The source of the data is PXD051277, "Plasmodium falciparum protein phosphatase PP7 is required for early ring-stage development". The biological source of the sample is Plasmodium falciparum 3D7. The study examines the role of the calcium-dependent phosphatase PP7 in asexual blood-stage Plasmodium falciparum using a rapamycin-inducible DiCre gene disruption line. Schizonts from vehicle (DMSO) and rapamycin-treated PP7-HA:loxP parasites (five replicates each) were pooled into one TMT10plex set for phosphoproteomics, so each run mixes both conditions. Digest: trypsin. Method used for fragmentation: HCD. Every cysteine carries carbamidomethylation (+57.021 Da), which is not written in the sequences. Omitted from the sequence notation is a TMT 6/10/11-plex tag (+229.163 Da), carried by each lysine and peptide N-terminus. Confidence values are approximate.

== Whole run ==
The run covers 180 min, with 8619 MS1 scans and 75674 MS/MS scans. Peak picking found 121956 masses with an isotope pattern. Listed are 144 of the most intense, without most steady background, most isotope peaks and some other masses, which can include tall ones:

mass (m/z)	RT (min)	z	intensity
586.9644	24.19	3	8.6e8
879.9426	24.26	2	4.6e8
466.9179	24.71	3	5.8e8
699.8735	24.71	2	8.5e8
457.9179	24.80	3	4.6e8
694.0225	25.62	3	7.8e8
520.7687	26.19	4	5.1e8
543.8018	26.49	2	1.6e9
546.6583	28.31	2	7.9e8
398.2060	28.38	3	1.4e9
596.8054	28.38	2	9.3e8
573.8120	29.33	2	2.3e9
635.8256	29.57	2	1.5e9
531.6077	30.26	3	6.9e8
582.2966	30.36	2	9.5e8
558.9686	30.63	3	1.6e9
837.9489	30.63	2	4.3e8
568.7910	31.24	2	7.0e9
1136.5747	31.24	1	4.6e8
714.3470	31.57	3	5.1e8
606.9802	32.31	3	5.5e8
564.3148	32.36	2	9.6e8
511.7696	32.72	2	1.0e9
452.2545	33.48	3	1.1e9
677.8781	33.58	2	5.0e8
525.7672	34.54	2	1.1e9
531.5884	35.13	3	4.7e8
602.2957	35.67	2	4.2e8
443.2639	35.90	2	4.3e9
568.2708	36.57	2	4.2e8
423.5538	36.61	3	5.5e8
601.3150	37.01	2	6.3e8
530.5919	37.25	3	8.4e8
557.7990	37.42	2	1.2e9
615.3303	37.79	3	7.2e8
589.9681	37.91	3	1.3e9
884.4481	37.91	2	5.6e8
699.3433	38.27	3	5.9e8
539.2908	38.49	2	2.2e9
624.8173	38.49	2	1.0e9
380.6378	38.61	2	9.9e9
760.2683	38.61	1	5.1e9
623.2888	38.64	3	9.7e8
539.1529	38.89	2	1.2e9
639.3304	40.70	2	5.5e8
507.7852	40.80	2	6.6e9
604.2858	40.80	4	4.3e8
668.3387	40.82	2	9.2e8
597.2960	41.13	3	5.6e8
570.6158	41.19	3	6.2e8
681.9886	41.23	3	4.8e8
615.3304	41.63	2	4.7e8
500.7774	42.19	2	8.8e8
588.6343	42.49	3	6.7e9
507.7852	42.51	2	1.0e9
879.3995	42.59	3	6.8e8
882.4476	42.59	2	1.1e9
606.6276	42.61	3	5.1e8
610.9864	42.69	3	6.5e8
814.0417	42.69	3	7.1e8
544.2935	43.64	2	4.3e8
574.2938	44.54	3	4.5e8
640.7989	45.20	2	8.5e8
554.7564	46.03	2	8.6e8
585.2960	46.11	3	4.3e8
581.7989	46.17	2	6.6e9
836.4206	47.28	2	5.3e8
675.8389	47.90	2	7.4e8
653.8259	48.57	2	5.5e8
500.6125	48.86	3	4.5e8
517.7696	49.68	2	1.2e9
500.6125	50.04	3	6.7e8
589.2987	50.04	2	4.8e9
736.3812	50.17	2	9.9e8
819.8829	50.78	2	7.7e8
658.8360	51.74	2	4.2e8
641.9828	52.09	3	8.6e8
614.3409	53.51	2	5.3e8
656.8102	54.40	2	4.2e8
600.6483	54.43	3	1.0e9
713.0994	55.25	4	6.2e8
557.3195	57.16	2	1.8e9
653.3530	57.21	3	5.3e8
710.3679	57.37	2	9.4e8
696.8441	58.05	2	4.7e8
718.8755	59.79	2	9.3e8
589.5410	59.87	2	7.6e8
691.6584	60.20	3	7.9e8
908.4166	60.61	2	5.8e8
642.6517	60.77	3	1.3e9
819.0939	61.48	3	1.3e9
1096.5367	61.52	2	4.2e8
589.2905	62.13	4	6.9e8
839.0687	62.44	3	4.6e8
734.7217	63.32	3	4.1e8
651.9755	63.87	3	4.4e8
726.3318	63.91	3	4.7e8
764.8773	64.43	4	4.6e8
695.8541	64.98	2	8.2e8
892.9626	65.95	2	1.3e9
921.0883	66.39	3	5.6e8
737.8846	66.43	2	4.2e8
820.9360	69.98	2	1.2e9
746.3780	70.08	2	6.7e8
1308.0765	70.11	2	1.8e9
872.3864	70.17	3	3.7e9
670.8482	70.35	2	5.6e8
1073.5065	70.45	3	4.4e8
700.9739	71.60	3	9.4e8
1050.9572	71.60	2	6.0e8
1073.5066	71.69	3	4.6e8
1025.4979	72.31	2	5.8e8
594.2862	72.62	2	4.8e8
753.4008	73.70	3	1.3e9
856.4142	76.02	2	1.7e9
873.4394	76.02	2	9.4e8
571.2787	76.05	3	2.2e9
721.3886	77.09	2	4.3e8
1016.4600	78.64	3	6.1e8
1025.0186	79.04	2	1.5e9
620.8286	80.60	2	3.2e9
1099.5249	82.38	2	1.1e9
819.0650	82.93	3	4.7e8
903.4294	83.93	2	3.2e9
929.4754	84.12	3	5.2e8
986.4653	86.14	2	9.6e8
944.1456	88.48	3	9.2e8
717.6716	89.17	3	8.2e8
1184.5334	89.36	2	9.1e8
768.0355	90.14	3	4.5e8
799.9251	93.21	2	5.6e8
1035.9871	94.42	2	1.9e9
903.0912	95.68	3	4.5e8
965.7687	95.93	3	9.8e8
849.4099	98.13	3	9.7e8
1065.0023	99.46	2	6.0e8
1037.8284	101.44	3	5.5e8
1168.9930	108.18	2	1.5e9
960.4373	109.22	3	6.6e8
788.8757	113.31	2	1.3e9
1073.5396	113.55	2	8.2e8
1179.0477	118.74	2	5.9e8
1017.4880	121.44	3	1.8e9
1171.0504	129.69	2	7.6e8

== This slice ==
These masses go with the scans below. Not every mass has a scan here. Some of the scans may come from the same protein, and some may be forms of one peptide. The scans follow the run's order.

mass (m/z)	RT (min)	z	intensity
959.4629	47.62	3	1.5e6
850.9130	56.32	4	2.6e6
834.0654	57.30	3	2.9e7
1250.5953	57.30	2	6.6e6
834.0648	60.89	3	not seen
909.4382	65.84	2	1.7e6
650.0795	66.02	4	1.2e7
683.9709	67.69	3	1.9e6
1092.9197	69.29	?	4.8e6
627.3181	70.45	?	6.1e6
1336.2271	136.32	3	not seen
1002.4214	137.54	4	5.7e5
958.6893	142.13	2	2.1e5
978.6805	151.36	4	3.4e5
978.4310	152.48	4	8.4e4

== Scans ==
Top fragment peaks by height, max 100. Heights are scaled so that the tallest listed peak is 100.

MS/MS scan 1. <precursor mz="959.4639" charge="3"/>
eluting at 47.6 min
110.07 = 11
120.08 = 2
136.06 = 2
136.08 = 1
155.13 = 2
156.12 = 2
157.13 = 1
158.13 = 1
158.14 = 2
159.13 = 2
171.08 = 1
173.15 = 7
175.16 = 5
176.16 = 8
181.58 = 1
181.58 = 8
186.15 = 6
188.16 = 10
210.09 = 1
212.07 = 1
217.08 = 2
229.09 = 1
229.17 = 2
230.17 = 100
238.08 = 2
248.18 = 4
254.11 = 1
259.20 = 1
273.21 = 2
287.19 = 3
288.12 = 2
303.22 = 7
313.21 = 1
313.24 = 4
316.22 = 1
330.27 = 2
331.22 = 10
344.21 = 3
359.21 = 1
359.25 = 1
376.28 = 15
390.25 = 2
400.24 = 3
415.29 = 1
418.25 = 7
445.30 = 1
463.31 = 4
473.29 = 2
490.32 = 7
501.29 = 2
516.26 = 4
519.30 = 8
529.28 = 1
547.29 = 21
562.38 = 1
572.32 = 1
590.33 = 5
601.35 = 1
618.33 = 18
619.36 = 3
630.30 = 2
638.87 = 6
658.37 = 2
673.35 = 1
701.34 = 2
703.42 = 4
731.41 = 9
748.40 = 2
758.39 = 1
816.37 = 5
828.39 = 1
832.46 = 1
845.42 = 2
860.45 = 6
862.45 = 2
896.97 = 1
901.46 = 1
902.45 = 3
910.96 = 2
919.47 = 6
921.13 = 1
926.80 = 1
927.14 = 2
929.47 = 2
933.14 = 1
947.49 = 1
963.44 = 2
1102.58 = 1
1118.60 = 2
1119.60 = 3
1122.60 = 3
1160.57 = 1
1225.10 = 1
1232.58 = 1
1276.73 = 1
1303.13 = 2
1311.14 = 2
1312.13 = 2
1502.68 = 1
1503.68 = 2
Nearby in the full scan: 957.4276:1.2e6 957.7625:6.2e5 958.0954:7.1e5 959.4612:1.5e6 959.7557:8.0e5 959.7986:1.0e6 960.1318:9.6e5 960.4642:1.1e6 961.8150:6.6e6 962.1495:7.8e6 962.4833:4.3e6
Peak annotations:
- 376.28: y1
- 490.32: y2
- 619.36: y3
- 748.40: y4
- 862.45: y5
- 919.47: y6
- 1276.73: y7
- 638.87: y7^2
- 331.22: b1
- 418.25: b2
- 547.29: b3
- 618.33: b4
- 731.41: b5
- 860.45: b6
- 947.49: b7
- 359.25: y1-NH3
- 473.29: y2-NH3
- 601.35: y3-H2O
- 845.42: y5-NH3
- 901.46: y6-H2O
- 902.45: y6-NH3
- 400.24: b2-H2O
- 529.28: b3-H2O
- 929.47: b7-H2O
- 1502.68: b12-H3PO4
- 303.22: a1
- 390.25: a2
- 519.30: a3
- 590.33: a4
- 703.42: a5
- 832.46: a6
- 926.80: precursor-H3PO4^3
- 288.12: int. SEA
- 658.37: int. KGNE
- 230.17: tag ion
- 927.14: precursor-H3PO4^3 M+1
- 1503.68: b12-H3PO4 M+1
Candidate: TSEALEST(+79.97)ENNDKGNEENK
How sure: moderate, 80%
Other possibilities: TSEALES(+79.97)TENNDKGNEENK [very low, 20%]
Source protein: U4/U6.U5 small nuclear ribonucleoprotein, putative (PF3D7_0818000, C0H4V5)

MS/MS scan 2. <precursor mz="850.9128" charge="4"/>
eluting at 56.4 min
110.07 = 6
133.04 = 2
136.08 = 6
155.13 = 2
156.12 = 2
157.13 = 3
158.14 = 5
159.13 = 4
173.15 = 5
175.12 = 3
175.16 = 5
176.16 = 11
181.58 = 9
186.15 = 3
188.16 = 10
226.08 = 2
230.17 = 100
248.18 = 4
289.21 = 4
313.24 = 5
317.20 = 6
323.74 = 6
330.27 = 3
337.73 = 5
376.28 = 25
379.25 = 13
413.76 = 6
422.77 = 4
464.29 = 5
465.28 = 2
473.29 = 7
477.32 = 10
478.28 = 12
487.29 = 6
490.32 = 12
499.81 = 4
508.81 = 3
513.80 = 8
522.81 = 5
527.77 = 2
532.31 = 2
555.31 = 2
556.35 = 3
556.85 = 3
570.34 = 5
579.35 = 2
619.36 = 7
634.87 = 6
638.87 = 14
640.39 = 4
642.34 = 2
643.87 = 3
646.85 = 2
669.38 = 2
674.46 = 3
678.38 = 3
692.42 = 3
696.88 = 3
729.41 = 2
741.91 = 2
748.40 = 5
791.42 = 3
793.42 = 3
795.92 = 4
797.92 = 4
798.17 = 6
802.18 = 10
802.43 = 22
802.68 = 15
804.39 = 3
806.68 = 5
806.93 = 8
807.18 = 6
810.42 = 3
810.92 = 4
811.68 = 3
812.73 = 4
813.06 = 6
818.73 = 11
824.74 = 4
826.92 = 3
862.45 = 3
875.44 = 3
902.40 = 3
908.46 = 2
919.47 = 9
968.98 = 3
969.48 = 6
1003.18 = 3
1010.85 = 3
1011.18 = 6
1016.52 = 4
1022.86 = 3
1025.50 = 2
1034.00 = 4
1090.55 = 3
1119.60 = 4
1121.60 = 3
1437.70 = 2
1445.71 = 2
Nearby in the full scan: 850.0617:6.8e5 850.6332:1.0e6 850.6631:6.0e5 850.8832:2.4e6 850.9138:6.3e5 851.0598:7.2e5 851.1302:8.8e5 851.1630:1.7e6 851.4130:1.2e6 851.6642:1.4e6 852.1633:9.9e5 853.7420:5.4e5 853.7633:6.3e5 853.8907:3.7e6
Peak annotations:
- 376.28: y1
- 490.32: y2
- 619.36: y3
- 748.40: y4
- 862.45: y5
- 919.47: y6
- 638.87: y7^2
- 810.42: y10^2
- 317.20: b1
- 674.46: b2
- 337.73: b2^2
- 473.29: y2-NH3
- 379.25: b3-H3PO4^2
- 422.77: b4-H3PO4^2
- 487.29: b5-H3PO4^2
- 522.81: b6-H3PO4^2
- 579.35: b7-H3PO4^2
- 643.87: b8-H3PO4^2
- 289.21: a1
- 230.17: tag ion
- 810.92: y10^2 M+1
Candidate: SKT(+79.97)SEALES(+79.97)TENNDKGNEENK
How sure: low, 55%
Other possibilities: SKT(+79.97)SEALEST(+79.97)ENNDKGNEENK [very low, 30%]; SKTS(+79.97)EALES(+79.97)TENNDKGNEENK [very low, 10%]; SKTS(+79.97)EALEST(+79.97)ENNDKGNEENK [very low, 5%]
Source protein: U4/U6.U5 small nuclear ribonucleoprotein, putative (PF3D7_0818000, C0H4V5)

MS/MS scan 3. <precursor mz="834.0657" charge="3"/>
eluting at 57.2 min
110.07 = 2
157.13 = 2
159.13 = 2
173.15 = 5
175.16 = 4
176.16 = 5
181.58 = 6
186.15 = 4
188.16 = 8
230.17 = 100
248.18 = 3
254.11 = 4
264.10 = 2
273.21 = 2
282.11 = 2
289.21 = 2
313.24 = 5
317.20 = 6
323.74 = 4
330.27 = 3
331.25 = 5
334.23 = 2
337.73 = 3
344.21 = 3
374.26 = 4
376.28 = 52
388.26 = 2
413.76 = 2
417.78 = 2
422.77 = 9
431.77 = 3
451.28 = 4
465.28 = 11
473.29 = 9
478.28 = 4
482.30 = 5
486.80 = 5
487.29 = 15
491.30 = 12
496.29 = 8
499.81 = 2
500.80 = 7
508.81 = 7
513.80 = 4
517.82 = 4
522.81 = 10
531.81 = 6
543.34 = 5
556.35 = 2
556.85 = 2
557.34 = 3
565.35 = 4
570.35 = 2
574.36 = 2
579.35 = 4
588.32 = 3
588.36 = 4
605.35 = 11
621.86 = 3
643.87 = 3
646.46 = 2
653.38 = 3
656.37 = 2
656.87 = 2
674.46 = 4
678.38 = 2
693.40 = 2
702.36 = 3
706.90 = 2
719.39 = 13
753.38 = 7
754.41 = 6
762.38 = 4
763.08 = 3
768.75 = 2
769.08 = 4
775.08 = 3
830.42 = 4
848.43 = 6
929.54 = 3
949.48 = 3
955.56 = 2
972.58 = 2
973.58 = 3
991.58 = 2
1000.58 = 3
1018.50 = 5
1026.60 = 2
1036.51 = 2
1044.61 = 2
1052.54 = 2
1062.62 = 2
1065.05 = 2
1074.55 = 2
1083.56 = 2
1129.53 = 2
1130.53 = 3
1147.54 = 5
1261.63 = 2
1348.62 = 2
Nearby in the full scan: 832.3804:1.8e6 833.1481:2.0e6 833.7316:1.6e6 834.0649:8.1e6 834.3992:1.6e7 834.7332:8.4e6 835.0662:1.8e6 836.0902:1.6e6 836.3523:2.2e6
Peak annotations:
- 376.28: y1
- 491.30: y2
- 605.35: y3
- 719.39: y4
- 848.43: y5
- 949.48: y6
- 317.20: b1
- 674.46: b2
- 337.73: b2^2
- 388.26: b3^2
- 473.29: y2-H2O
- 588.32: y3-NH3
- 702.36: y4-NH3
- 830.42: y5-H2O
- 1018.50: y7-H3PO4
- 1147.54: y8-H3PO4
- 422.77: b4-H3PO4^2
- 973.58: b5-H3PO4
- 487.29: b5-H3PO4^2
- 1044.61: b6-H3PO4
- 522.81: b6-H3PO4^2
- 579.35: b7-H3PO4^2
- 643.87: b8-H3PO4^2
- 289.21: a1
- 646.46: a2
- 230.17: tag ion
Candidate: SKTS(+79.97)EALES(+79.97)TENNDK
How sure: high, 90%
Other possibilities: -
Source protein: U4/U6.U5 small nuclear ribonucleoprotein, putative (PF3D7_0818000, C0H4V5)

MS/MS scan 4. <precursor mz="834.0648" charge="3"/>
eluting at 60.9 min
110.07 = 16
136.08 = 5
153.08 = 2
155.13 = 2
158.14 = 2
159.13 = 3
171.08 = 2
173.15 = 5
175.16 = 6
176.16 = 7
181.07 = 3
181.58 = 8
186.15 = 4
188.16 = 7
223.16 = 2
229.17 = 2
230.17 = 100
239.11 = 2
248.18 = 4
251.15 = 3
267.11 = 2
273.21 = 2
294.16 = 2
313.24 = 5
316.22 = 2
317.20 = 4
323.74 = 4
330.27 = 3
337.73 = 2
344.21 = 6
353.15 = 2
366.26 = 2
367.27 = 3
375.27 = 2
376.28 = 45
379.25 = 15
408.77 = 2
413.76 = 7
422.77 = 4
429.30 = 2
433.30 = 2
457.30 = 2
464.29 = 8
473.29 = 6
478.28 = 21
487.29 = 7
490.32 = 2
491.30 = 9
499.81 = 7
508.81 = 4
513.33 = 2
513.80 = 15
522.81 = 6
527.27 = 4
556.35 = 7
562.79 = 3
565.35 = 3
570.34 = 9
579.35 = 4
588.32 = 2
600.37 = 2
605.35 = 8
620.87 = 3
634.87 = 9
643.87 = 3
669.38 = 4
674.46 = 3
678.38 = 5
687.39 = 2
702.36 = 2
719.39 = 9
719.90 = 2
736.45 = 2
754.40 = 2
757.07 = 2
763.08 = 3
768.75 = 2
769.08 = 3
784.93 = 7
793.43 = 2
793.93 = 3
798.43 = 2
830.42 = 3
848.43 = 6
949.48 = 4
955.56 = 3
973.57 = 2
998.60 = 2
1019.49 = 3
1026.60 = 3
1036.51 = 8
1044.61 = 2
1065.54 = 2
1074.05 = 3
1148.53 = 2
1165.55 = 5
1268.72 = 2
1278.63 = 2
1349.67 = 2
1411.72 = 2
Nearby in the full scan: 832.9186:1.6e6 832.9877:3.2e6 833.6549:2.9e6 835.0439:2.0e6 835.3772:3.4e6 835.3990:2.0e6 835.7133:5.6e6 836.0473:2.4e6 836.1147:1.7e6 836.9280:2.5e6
The same precursor as scan 3, but 4 min later. A modification may sit on another residue here, which would move the fragments between the two sites. Recurring here: scan 3's b2, b2^2, y1, y2, y3, y4, y5 and y6.
Peak annotations:
- 376.28: y1
- 491.30: y2
- 605.35: y3
- 719.39: y4
- 848.43: y5
- 949.48: y6
- 317.20: b1
- 674.46: b2
- 337.73: b2^2
- 473.29: y2-H2O
- 588.32: y3-NH3
- 702.36: y4-NH3
- 830.42: y5-H2O
- 379.25: b3-H3PO4^2
- 422.77: b4-H3PO4^2
- 973.57: b5-H3PO4
- 487.29: b5-H3PO4^2
- 527.27: b5-H2O^2
- 1044.61: b6-H3PO4
- 522.81: b6-H3PO4^2
- 562.79: b6-H2O^2
- 579.35: b7-H3PO4^2
- 643.87: b8-H3PO4^2
- 230.17: tag ion
Candidate: SKT(+79.97)SEALES(+79.97)TENNDK
How sure: moderate, 75%
Other possibilities: SKTS(+79.97)EALES(+79.97)TENNDK [very low, 10%]; SKT(+79.97)SEALEST(+79.97)ENNDK [very low, 10%]
Source protein: U4/U6.U5 small nuclear ribonucleoprotein, putative (PF3D7_0818000, C0H4V5)

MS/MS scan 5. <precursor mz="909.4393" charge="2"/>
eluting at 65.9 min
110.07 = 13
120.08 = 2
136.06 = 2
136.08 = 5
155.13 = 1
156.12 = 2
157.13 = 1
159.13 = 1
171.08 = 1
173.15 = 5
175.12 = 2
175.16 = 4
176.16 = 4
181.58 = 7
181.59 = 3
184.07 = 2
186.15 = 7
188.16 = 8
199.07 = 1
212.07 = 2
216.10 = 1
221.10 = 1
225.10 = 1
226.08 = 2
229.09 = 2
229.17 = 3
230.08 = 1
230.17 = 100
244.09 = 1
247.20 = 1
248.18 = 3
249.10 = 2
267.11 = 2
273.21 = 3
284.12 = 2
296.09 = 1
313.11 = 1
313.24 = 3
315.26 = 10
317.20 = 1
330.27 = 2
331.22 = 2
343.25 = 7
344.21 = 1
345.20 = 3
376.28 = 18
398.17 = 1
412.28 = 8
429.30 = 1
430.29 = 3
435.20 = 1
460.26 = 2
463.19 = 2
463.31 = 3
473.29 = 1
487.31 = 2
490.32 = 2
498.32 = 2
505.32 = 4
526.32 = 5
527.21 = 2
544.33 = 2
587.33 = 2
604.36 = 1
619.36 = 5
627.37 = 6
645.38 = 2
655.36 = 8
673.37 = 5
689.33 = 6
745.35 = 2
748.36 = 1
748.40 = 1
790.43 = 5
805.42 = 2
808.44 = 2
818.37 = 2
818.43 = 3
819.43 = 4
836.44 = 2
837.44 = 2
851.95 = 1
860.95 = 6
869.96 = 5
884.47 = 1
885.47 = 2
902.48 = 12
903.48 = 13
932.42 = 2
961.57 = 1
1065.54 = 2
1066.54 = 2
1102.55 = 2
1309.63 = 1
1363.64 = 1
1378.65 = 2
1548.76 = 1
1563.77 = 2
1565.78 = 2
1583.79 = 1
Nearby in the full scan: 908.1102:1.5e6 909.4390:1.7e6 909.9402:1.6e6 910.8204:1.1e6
Peak annotations:
- 376.28: y1
- 505.32: y2
- 619.36: y3
- 748.40: y4
- 805.42: y5
- 902.48: y6
- 1065.54: y7
- 343.25: b1
- 487.31: y2-H2O
- 884.47: y6-H2O
- 689.33: y10-H3PO4^2
- 412.28: b2-H3PO4
- 526.32: b3-H3PO4
- 655.36: b4-H3PO4
- 818.43: b5-H3PO4
- 315.26: a1
- 284.12: int. PGE
- 398.17: int. PGEN
- 527.21: int. PGENE
- 136.08: immonium Y
- 230.17: tag ion
- 903.48: y6 M+1
- 1066.54: y7 M+1
Candidate: IS(+79.97)NEYPGENEK
How sure: high, 85%
Other possibilities: ISNEY(+79.97)PGENEK [very low, 15%]
Source protein: U4/U6.U5 small nuclear ribonucleoprotein, putative (PF3D7_0818000, C0H4V5)

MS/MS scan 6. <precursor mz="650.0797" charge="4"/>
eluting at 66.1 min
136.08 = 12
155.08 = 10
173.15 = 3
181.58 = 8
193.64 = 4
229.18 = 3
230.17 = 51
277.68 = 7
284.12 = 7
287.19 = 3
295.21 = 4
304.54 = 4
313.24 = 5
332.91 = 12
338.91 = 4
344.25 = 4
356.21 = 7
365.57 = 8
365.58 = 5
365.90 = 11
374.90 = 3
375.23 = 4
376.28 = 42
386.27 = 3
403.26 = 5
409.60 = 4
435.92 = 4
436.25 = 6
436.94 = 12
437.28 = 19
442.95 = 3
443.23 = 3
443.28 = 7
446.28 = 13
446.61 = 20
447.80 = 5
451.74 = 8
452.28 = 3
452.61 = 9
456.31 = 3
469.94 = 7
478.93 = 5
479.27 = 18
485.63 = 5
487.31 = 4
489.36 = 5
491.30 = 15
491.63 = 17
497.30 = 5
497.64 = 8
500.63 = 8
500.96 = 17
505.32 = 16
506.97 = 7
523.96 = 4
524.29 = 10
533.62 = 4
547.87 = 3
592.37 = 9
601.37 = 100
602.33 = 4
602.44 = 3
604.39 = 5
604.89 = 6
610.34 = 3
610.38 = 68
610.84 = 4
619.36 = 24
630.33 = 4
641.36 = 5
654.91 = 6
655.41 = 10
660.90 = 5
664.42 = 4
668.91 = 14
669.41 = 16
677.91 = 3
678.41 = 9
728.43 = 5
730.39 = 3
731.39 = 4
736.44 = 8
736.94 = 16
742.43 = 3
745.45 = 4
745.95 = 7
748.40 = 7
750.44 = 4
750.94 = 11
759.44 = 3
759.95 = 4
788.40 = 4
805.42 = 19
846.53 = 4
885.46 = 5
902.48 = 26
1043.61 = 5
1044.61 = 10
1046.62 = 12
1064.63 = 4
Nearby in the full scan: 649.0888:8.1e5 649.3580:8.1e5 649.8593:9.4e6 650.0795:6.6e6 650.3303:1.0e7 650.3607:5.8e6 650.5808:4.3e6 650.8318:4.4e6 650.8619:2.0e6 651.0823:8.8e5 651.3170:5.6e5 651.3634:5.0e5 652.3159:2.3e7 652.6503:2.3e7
Against scan 5, the neutral mass is about 779.43 Da heavier. Shared peaks include that scan's y1, y2, y3, y4, y5 and y6.
Peak annotations:
- 376.28: y1
- 505.32: y2
- 619.36: y3
- 748.40: y4
- 805.42: y5
- 902.48: y6
- 451.74: y6^2
- 386.27: b1
- 193.64: b1^2
- 374.90: b5^3
- 487.31: y2-H2O
- 602.33: y3-NH3
- 730.39: y4-H2O
- 788.40: y5-NH3
- 885.46: y6-NH3
- 443.23: y6-NH3^2
- 277.68: b3-H3PO4^2
- 456.31: b4-H3PO4^2
- 677.91: b8-H3PO4^2
- 284.12: int. PGE
- 136.08: immonium Y
- 230.17: tag ion
- 375.23: b5^3 M+1
Candidate: RVS(+79.97)KISNEY(+79.97)PGENEK
How sure: moderate, 75%
Other possibilities: RVS(+79.97)KIS(+79.97)NEYPGENEK [very low, 20%]
Source protein: U4/U6.U5 small nuclear ribonucleoprotein, putative (PF3D7_0818000, C0H4V5)

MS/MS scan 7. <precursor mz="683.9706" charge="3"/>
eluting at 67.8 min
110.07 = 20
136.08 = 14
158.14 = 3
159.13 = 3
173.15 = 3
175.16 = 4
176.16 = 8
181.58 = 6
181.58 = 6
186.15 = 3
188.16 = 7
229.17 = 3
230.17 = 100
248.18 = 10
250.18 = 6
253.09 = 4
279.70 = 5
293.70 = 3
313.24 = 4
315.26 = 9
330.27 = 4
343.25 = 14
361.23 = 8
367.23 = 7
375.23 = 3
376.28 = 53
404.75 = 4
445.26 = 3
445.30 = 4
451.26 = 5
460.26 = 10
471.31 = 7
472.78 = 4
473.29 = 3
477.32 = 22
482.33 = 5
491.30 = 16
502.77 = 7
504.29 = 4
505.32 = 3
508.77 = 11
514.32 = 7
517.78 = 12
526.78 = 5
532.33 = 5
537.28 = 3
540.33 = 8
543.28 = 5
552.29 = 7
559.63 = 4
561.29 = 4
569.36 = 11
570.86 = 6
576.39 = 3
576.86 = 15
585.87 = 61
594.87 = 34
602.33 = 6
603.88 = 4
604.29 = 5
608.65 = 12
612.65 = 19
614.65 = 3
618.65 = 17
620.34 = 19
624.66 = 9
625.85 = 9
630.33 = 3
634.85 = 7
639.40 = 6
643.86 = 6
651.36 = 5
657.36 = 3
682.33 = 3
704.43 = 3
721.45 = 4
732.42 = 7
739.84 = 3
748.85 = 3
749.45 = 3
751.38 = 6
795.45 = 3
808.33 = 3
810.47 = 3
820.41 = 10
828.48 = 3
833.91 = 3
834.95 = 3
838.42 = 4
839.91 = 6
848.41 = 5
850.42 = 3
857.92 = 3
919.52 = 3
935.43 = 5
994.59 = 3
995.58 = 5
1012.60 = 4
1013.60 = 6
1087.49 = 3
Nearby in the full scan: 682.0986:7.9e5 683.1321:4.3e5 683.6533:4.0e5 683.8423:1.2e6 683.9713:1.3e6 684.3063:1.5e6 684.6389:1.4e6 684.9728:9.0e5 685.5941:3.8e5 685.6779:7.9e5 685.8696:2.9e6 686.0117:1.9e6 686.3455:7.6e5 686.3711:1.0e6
Peak annotations:
- 376.28: y1
- 491.30: y2
- 620.34: y3
- 751.38: y4
- 343.25: b1
- 250.18: b2^2
- 293.70: b3^2
- 749.45: b4
- 375.23: b4^2
- 473.29: y2-H2O
- 602.33: y3-H2O
- 820.41: y5-H3PO4
- 935.43: y6-H3PO4
- 482.33: b2-NH3
- 569.36: b3-NH3
- 732.42: b4-NH3
- 919.52: b6-H3PO4
- 460.26: b6-H3PO4^2
- 517.78: b7-H3PO4^2
- 315.26: a1
- 721.45: a4
- 136.08: immonium Y
- 230.17: tag ion
Candidate: LRSYST(+79.97)DS(+79.97)MEDK
How sure: moderate, 65%
Other possibilities: LRSYS(+79.97)TDS(+79.97)MEDK [very low, 35%]
Source protein: U4/U6.U5 small nuclear ribonucleoprotein, putative (PF3D7_0818000, C0H4V5)

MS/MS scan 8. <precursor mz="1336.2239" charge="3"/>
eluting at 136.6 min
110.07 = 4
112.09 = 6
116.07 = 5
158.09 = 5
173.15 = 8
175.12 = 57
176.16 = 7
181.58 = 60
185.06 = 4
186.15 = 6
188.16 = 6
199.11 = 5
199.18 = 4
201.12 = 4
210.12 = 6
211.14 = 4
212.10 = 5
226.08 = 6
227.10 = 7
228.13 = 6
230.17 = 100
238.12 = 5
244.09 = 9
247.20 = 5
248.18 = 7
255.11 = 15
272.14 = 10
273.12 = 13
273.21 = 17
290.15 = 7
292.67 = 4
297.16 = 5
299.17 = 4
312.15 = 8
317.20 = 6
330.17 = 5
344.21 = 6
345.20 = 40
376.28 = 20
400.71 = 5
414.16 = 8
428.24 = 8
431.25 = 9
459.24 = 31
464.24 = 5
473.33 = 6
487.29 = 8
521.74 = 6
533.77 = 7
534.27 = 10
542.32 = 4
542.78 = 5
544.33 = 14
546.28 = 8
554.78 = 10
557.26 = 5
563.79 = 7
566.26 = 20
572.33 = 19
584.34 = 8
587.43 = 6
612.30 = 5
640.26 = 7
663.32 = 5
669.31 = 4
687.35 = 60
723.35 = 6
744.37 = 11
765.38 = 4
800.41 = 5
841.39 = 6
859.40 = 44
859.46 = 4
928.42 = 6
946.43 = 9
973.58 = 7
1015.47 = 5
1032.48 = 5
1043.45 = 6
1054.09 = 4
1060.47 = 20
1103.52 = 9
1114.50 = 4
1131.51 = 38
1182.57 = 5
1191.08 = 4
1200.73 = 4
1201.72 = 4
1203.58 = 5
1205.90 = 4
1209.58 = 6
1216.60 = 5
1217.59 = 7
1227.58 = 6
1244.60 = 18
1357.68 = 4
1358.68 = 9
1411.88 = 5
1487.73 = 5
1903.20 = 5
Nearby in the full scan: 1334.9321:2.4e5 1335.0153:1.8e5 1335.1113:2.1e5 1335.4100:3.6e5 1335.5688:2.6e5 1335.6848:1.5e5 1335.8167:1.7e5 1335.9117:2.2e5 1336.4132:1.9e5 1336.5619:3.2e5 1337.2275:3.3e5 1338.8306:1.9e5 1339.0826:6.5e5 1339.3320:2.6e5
Peak annotations:
- 175.12: y1
- 290.15: y2
- 345.20: b1
- 459.24: b2
- 572.33: b3
- 687.35: b4
- 744.37: b5
- 859.40: b6
- 946.43: b7
- 1060.47: b8
- 1131.51: b9
- 1244.60: b10
- 1357.68: b11
- 158.09: y1-NH3
- 272.14: y2-H2O
- 273.12: y2-NH3
- 428.24: y3-H2O
- 584.34: y4-H2O
- 292.67: y4-H2O^2
- 800.41: y6-H3PO4
- 400.71: y6-H3PO4^2
- 841.39: b6-H2O
- 928.42: b7-H2O
- 1043.45: b8-NH3
- 317.20: a1
- 431.25: a2
- 544.33: a3
- 1032.48: a8
- 1103.52: a9
- 1216.60: a10
- 226.08: int. NE-H2O
- 228.13: int. NL
- 244.09: int. NE
- 299.17: int. NAI
- 112.09: immonium R-NH3
- 230.17: tag ion
Candidate: DNLDGDSNAIIES(+79.97)INEVM(+15.99)NAEDAS(+79.97)SVS(+79.97)ERRDR
How sure: low, 40%
Other possibilities: DNLDGDSNAIIES(+79.97)INEVM(+15.99)NAEDASS(+79.97)VS(+79.97)ERRDR [very low, 25%]; DNLDGDSNAIIESINEVM(+15.99)NAEDAS(+79.97)S(+79.97)VS(+79.97)ERRDR [very low, 10%]
Source protein: U4/U6.U5 small nuclear ribonucleoprotein, putative (PF3D7_0818000, C0H4V5), if the peptide is right

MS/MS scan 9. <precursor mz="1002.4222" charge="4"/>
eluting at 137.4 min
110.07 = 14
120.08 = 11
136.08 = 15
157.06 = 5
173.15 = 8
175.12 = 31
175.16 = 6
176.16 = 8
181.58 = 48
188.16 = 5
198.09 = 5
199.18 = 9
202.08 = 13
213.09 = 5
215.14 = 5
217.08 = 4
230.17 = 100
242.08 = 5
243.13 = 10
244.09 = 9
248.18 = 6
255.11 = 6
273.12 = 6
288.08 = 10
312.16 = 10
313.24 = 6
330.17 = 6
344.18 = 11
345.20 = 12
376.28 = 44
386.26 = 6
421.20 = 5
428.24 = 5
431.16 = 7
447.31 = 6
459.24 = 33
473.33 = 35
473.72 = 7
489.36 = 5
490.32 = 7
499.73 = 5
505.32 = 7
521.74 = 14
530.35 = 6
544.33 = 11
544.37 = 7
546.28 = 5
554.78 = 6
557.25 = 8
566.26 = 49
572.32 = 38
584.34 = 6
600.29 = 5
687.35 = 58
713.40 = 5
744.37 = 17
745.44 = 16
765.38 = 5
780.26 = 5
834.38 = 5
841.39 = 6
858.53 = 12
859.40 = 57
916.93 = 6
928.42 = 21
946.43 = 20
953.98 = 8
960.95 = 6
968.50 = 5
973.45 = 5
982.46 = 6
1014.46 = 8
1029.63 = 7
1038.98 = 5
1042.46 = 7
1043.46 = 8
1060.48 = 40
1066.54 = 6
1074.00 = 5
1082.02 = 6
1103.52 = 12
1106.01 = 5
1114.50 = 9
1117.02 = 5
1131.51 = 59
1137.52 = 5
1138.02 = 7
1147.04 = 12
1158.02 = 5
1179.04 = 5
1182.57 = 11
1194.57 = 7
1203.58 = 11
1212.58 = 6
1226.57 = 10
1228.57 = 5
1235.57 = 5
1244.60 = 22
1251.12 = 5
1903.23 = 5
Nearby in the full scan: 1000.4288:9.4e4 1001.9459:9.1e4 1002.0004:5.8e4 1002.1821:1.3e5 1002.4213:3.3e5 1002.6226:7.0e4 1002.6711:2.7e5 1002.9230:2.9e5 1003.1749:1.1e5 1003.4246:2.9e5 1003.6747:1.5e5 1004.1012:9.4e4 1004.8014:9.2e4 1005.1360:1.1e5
Peak annotations:
- 175.12: y1
- 345.20: b1
- 459.24: b2
- 572.32: b3
- 687.35: b4
- 744.37: b5
- 859.40: b6
- 946.43: b7
- 1060.48: b8
- 1131.51: b9
- 1244.60: b10
- 273.12: y2-NH3
- 428.24: y3-H2O
- 584.34: y4-H2O
- 841.39: b6-H2O
- 928.42: b7-H2O
- 1042.46: b8-H2O
- 1226.57: b10-H2O
- 544.33: a3
- 1103.52: a9
- 288.08: int. DGD
- 312.16: int. IES-H2O
- 330.17: int. IES
- 230.17: tag ion
- 1043.46: b8-H2O M+1
Candidate: DNLDGDSNAIIESINEVM(+15.99)NAEDAS(+79.97)S(+79.97)VS(+79.97)ERRDR
How sure: very low, 20%
Other possibilities: DNLDGDSNAIIES(+79.97)INEVM(+15.99)NAEDAS(+79.97)S(+79.97)VSERRDR [very low, 15%]; DNLDGDSNAIIES(+79.97)INEVM(+15.99)NAEDAS(+79.97)SVS(+79.97)ERRDR [very low, 15%]; DNLDGDSNAIIES(+79.97)INEVM(+15.99)NAEDASS(+79.97)VS(+79.97)ERRDR [very low, 10%]
Source protein: U4/U6.U5 small nuclear ribonucleoprotein, putative (PF3D7_0818000, C0H4V5), if the peptide is right

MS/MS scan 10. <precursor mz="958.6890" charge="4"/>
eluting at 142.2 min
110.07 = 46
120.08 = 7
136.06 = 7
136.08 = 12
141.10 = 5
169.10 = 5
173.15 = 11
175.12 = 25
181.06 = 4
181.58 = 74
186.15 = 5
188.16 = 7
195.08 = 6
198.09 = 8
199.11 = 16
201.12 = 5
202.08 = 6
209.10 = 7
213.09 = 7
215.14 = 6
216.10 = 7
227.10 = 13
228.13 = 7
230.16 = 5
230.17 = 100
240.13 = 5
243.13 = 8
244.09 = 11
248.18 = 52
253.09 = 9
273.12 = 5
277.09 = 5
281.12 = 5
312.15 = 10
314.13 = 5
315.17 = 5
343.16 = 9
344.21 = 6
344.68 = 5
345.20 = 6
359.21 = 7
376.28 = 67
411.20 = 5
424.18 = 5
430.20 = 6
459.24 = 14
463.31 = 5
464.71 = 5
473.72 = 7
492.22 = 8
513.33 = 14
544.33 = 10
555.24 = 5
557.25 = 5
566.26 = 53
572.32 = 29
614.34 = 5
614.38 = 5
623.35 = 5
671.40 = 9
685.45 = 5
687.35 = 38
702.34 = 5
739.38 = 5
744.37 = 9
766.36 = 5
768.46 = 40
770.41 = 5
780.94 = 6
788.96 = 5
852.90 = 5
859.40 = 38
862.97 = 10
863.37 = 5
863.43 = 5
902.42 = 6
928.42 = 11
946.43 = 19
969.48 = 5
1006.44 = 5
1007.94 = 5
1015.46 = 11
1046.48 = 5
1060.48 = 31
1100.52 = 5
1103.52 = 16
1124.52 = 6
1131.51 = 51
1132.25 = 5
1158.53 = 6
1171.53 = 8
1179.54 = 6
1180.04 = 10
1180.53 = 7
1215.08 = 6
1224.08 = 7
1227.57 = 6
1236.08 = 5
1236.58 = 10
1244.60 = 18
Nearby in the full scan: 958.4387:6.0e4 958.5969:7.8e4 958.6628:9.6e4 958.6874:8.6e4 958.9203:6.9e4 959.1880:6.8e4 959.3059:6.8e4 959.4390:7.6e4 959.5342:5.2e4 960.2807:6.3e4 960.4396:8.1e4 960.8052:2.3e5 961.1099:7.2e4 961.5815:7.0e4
Peak annotations:
- 175.12: y1
- 1171.53: y9
- 345.20: b1
- 459.24: b2
- 572.32: b3
- 687.35: b4
- 744.37: b5
- 859.40: b6
- 946.43: b7
- 1060.48: b8
- 1131.51: b9
- 1244.60: b10
- 273.12: y2-NH3
- 852.90: y15-H3PO4^2
- 902.42: y16-H3PO4^2
- 928.42: b7-H2O
- 1227.57: b10-NH3
- 544.33: a3
- 1103.52: a9
- 315.17: int. SIN
- 343.16: int. NLD
- 230.17: tag ion
Candidate: DNLDGDSNAIIESINEVMNAEDASSVS(+79.97)ERRDR with an M+1 precursor
How sure: very low, 30%
Other possibilities: DNLDGDSNAIIESINEVMNAEDAS(+79.97)SVSERRDR with an M+1 precursor [very low, 30%]; DNLDGDSNAIIESINEVMNAEDASS(+79.97)VSERRDR with an M+1 precursor [very low, 20%]
Source protein: U4/U6.U5 small nuclear ribonucleoprotein, putative (PF3D7_0818000, C0H4V5)

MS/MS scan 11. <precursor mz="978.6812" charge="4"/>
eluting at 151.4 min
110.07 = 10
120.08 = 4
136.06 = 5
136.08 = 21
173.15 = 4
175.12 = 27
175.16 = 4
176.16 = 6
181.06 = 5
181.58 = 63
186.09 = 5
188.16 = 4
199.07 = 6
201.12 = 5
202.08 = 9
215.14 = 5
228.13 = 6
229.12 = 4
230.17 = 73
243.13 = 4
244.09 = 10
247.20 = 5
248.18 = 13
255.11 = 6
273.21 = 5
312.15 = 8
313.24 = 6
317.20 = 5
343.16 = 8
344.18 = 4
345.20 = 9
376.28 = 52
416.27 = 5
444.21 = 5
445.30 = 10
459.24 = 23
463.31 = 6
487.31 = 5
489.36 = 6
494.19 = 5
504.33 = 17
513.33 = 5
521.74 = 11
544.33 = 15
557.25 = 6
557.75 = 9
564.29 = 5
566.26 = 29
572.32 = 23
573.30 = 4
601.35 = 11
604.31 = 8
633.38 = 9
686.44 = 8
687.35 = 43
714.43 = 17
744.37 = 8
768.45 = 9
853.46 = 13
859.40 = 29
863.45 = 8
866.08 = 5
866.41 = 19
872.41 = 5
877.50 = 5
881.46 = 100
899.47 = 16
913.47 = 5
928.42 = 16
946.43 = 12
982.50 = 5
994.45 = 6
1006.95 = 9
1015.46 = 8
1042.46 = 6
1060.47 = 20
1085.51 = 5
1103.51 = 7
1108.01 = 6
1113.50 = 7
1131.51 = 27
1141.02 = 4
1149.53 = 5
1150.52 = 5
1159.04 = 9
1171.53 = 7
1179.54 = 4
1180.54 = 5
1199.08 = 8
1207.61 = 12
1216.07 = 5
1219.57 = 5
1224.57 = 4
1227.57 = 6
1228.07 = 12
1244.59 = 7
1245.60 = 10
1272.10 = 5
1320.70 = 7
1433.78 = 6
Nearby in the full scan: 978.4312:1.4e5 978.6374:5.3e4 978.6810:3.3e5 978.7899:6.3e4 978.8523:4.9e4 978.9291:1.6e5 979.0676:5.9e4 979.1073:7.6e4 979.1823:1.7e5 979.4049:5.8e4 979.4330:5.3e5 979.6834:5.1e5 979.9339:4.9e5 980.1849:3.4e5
Peak annotations:
- 175.12: y1
- 345.20: b1
- 459.24: b2
- 572.32: b3
- 687.35: b4
- 744.37: b5
- 859.40: b6
- 946.43: b7
- 1060.47: b8
- 1131.51: b9
- 1244.59: b10
- 928.42: b7-H2O
- 1042.46: b8-H2O
- 1113.50: b9-H2O
- 1227.57: b10-NH3
- 317.20: a1
- 544.33: a3
- 1103.51: a9
- 343.16: int. NLD
- 444.21: int. ESIN
- 230.17: tag ion
- 1245.60: b10 M+1
Candidate: DNLDGDSNAIIESINEVMNAEDASS(+79.97)VS(+79.97)ERRDR with an M+1 precursor
How sure: very low, 30%
Other possibilities: DNLDGDSNAIIESINEVMNAEDAS(+79.97)SVS(+79.97)ERRDR with an M+1 precursor [very low, 20%]; DNLDGDSNAIIES(+79.97)INEVMNAEDASSVS(+79.97)ERRDR with an M+1 precursor [very low, 15%]; DNLDGDSNAIIES(+79.97)INEVMNAEDAS(+79.97)SVSERRDR with an M+1 precursor [very low, 5%]
Source protein: U4/U6.U5 small nuclear ribonucleoprotein, putative (PF3D7_0818000, C0H4V5), if the peptide is right

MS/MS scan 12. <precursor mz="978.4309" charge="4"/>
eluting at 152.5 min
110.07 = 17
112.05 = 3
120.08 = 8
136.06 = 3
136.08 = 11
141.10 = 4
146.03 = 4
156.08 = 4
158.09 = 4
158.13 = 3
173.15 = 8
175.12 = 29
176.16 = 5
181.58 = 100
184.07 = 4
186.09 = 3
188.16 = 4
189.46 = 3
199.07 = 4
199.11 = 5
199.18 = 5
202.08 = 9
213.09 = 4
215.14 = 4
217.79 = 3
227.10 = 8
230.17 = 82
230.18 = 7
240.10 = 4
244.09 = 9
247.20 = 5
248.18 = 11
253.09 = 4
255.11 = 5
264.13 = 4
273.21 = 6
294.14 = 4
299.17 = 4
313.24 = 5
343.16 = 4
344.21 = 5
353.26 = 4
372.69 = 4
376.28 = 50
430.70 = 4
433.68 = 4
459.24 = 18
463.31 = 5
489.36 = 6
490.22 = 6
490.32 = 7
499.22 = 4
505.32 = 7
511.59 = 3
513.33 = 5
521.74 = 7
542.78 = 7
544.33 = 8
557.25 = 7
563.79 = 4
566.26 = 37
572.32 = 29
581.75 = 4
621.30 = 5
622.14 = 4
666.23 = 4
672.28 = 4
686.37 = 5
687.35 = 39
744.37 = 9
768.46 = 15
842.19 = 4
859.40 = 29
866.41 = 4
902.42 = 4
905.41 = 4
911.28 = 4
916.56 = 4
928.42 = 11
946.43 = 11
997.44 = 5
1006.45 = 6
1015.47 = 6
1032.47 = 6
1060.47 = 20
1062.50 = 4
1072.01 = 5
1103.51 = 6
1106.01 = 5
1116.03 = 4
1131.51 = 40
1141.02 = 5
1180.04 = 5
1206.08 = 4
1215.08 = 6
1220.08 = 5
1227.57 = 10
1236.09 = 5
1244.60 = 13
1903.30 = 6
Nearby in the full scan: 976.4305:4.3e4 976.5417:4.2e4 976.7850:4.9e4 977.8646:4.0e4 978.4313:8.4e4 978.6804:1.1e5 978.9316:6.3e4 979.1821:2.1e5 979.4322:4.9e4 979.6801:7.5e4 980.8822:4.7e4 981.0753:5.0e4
Peak annotations:
- 175.12: y1
- 459.24: b2
- 572.32: b3
- 687.35: b4
- 744.37: b5
- 859.40: b6
- 946.43: b7
- 1060.47: b8
- 1131.51: b9
- 1244.60: b10
- 158.09: y1-NH3
- 902.42: y16-H3PO4^2
- 928.42: b7-H2O
- 1227.57: b10-NH3
- 544.33: a3
- 1032.47: a8
- 1103.51: a9
- 299.17: int. NAI
- 343.16: int. NLD
- 230.17: tag ion
Candidate: DNLDGDSNAIIES(+79.97)INEVMNAEDASSVS(+79.97)ERRDR
How sure: low, 45%
Other possibilities: DNLDGDSNAIIES(+79.97)INEVMNAEDAS(+79.97)SVSERRDR [very low, 15%]; DNLDGDSNAIIES(+79.97)INEVMNAEDASS(+79.97)VSERRDR [very low, 15%]; DNLDGDSNAIIESINEVMNAEDASS(+79.97)VS(+79.97)ERRDR [very low, 5%]
Source protein: U4/U6.U5 small nuclear ribonucleoprotein, putative (PF3D7_0818000, C0H4V5), if the peptide is right

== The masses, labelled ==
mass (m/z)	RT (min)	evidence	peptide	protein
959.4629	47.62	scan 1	TSEALEST(+79.97)ENNDKGNEENK (site uncertain)	U4/U6.U5 small nuclear ribonucleoprotein, putative (C0H4V5)
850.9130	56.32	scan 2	SKT(+79.97)SEALES(+79.97)TENNDKGNEENK (site uncertain)	U4/U6.U5 small nuclear ribonucleoprotein, putative (C0H4V5)
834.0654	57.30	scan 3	SKTS(+79.97)EALES(+79.97)TENNDK	U4/U6.U5 small nuclear ribonucleoprotein, putative (C0H4V5)
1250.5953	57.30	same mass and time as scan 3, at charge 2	SKTS(+79.97)EALES(+79.97)TENNDK	U4/U6.U5 small nuclear ribonucleoprotein, putative (C0H4V5)
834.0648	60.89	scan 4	SKT(+79.97)SEALES(+79.97)TENNDK (site uncertain)	U4/U6.U5 small nuclear ribonucleoprotein, putative (C0H4V5)
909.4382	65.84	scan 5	IS(+79.97)NEYPGENEK (site uncertain)	U4/U6.U5 small nuclear ribonucleoprotein, putative (C0H4V5)
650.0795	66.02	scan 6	RVS(+79.97)KISNEY(+79.97)PGENEK (site uncertain)	U4/U6.U5 small nuclear ribonucleoprotein, putative (C0H4V5)
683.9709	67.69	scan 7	LRSYST(+79.97)DS(+79.97)MEDK (site uncertain)	U4/U6.U5 small nuclear ribonucleoprotein, putative (C0H4V5)
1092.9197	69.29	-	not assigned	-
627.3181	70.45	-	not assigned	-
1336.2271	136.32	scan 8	DNLDGDSNAIIES(+79.97)INEVM(+15.99)NAEDAS(+79.97)SVS(+79.97)ERRDR (only a guess)	U4/U6.U5 small nuclear ribonucleoprotein, putative (C0H4V5), if the peptide is right
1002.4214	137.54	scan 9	DNLDGDSNAIIESINEVM(+15.99)NAEDAS(+79.97)S(+79.97)VS(+79.97)ERRDR (only a guess)	U4/U6.U5 small nuclear ribonucleoprotein, putative (C0H4V5), if the peptide is right
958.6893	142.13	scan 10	DNLDGDSNAIIESINEVMNAEDASSVS(+79.97)ERRDR with an M+1 precursor (site uncertain)	U4/U6.U5 small nuclear ribonucleoprotein, putative (C0H4V5)
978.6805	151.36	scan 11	DNLDGDSNAIIESINEVMNAEDASS(+79.97)VS(+79.97)ERRDR with an M+1 precursor (only a guess)	U4/U6.U5 small nuclear ribonucleoprotein, putative (C0H4V5), if the peptide is right
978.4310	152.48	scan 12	DNLDGDSNAIIES(+79.97)INEVMNAEDASSVS(+79.97)ERRDR (only a guess)	U4/U6.U5 small nuclear ribonucleoprotein, putative (C0H4V5), if the peptide is right

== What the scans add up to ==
- Scans 1, 2, 3, 4, 5, 6, 7 and 10: 7 peptides of U4/U6.U5 small nuclear ribonucleoprotein, putative (PF3D7_0818000, C0H4V5). These scans cover residues 8-28, 36-82 and 211-222 of its 372 residues. Scans 8, 9, 11 and 12 may belong here too.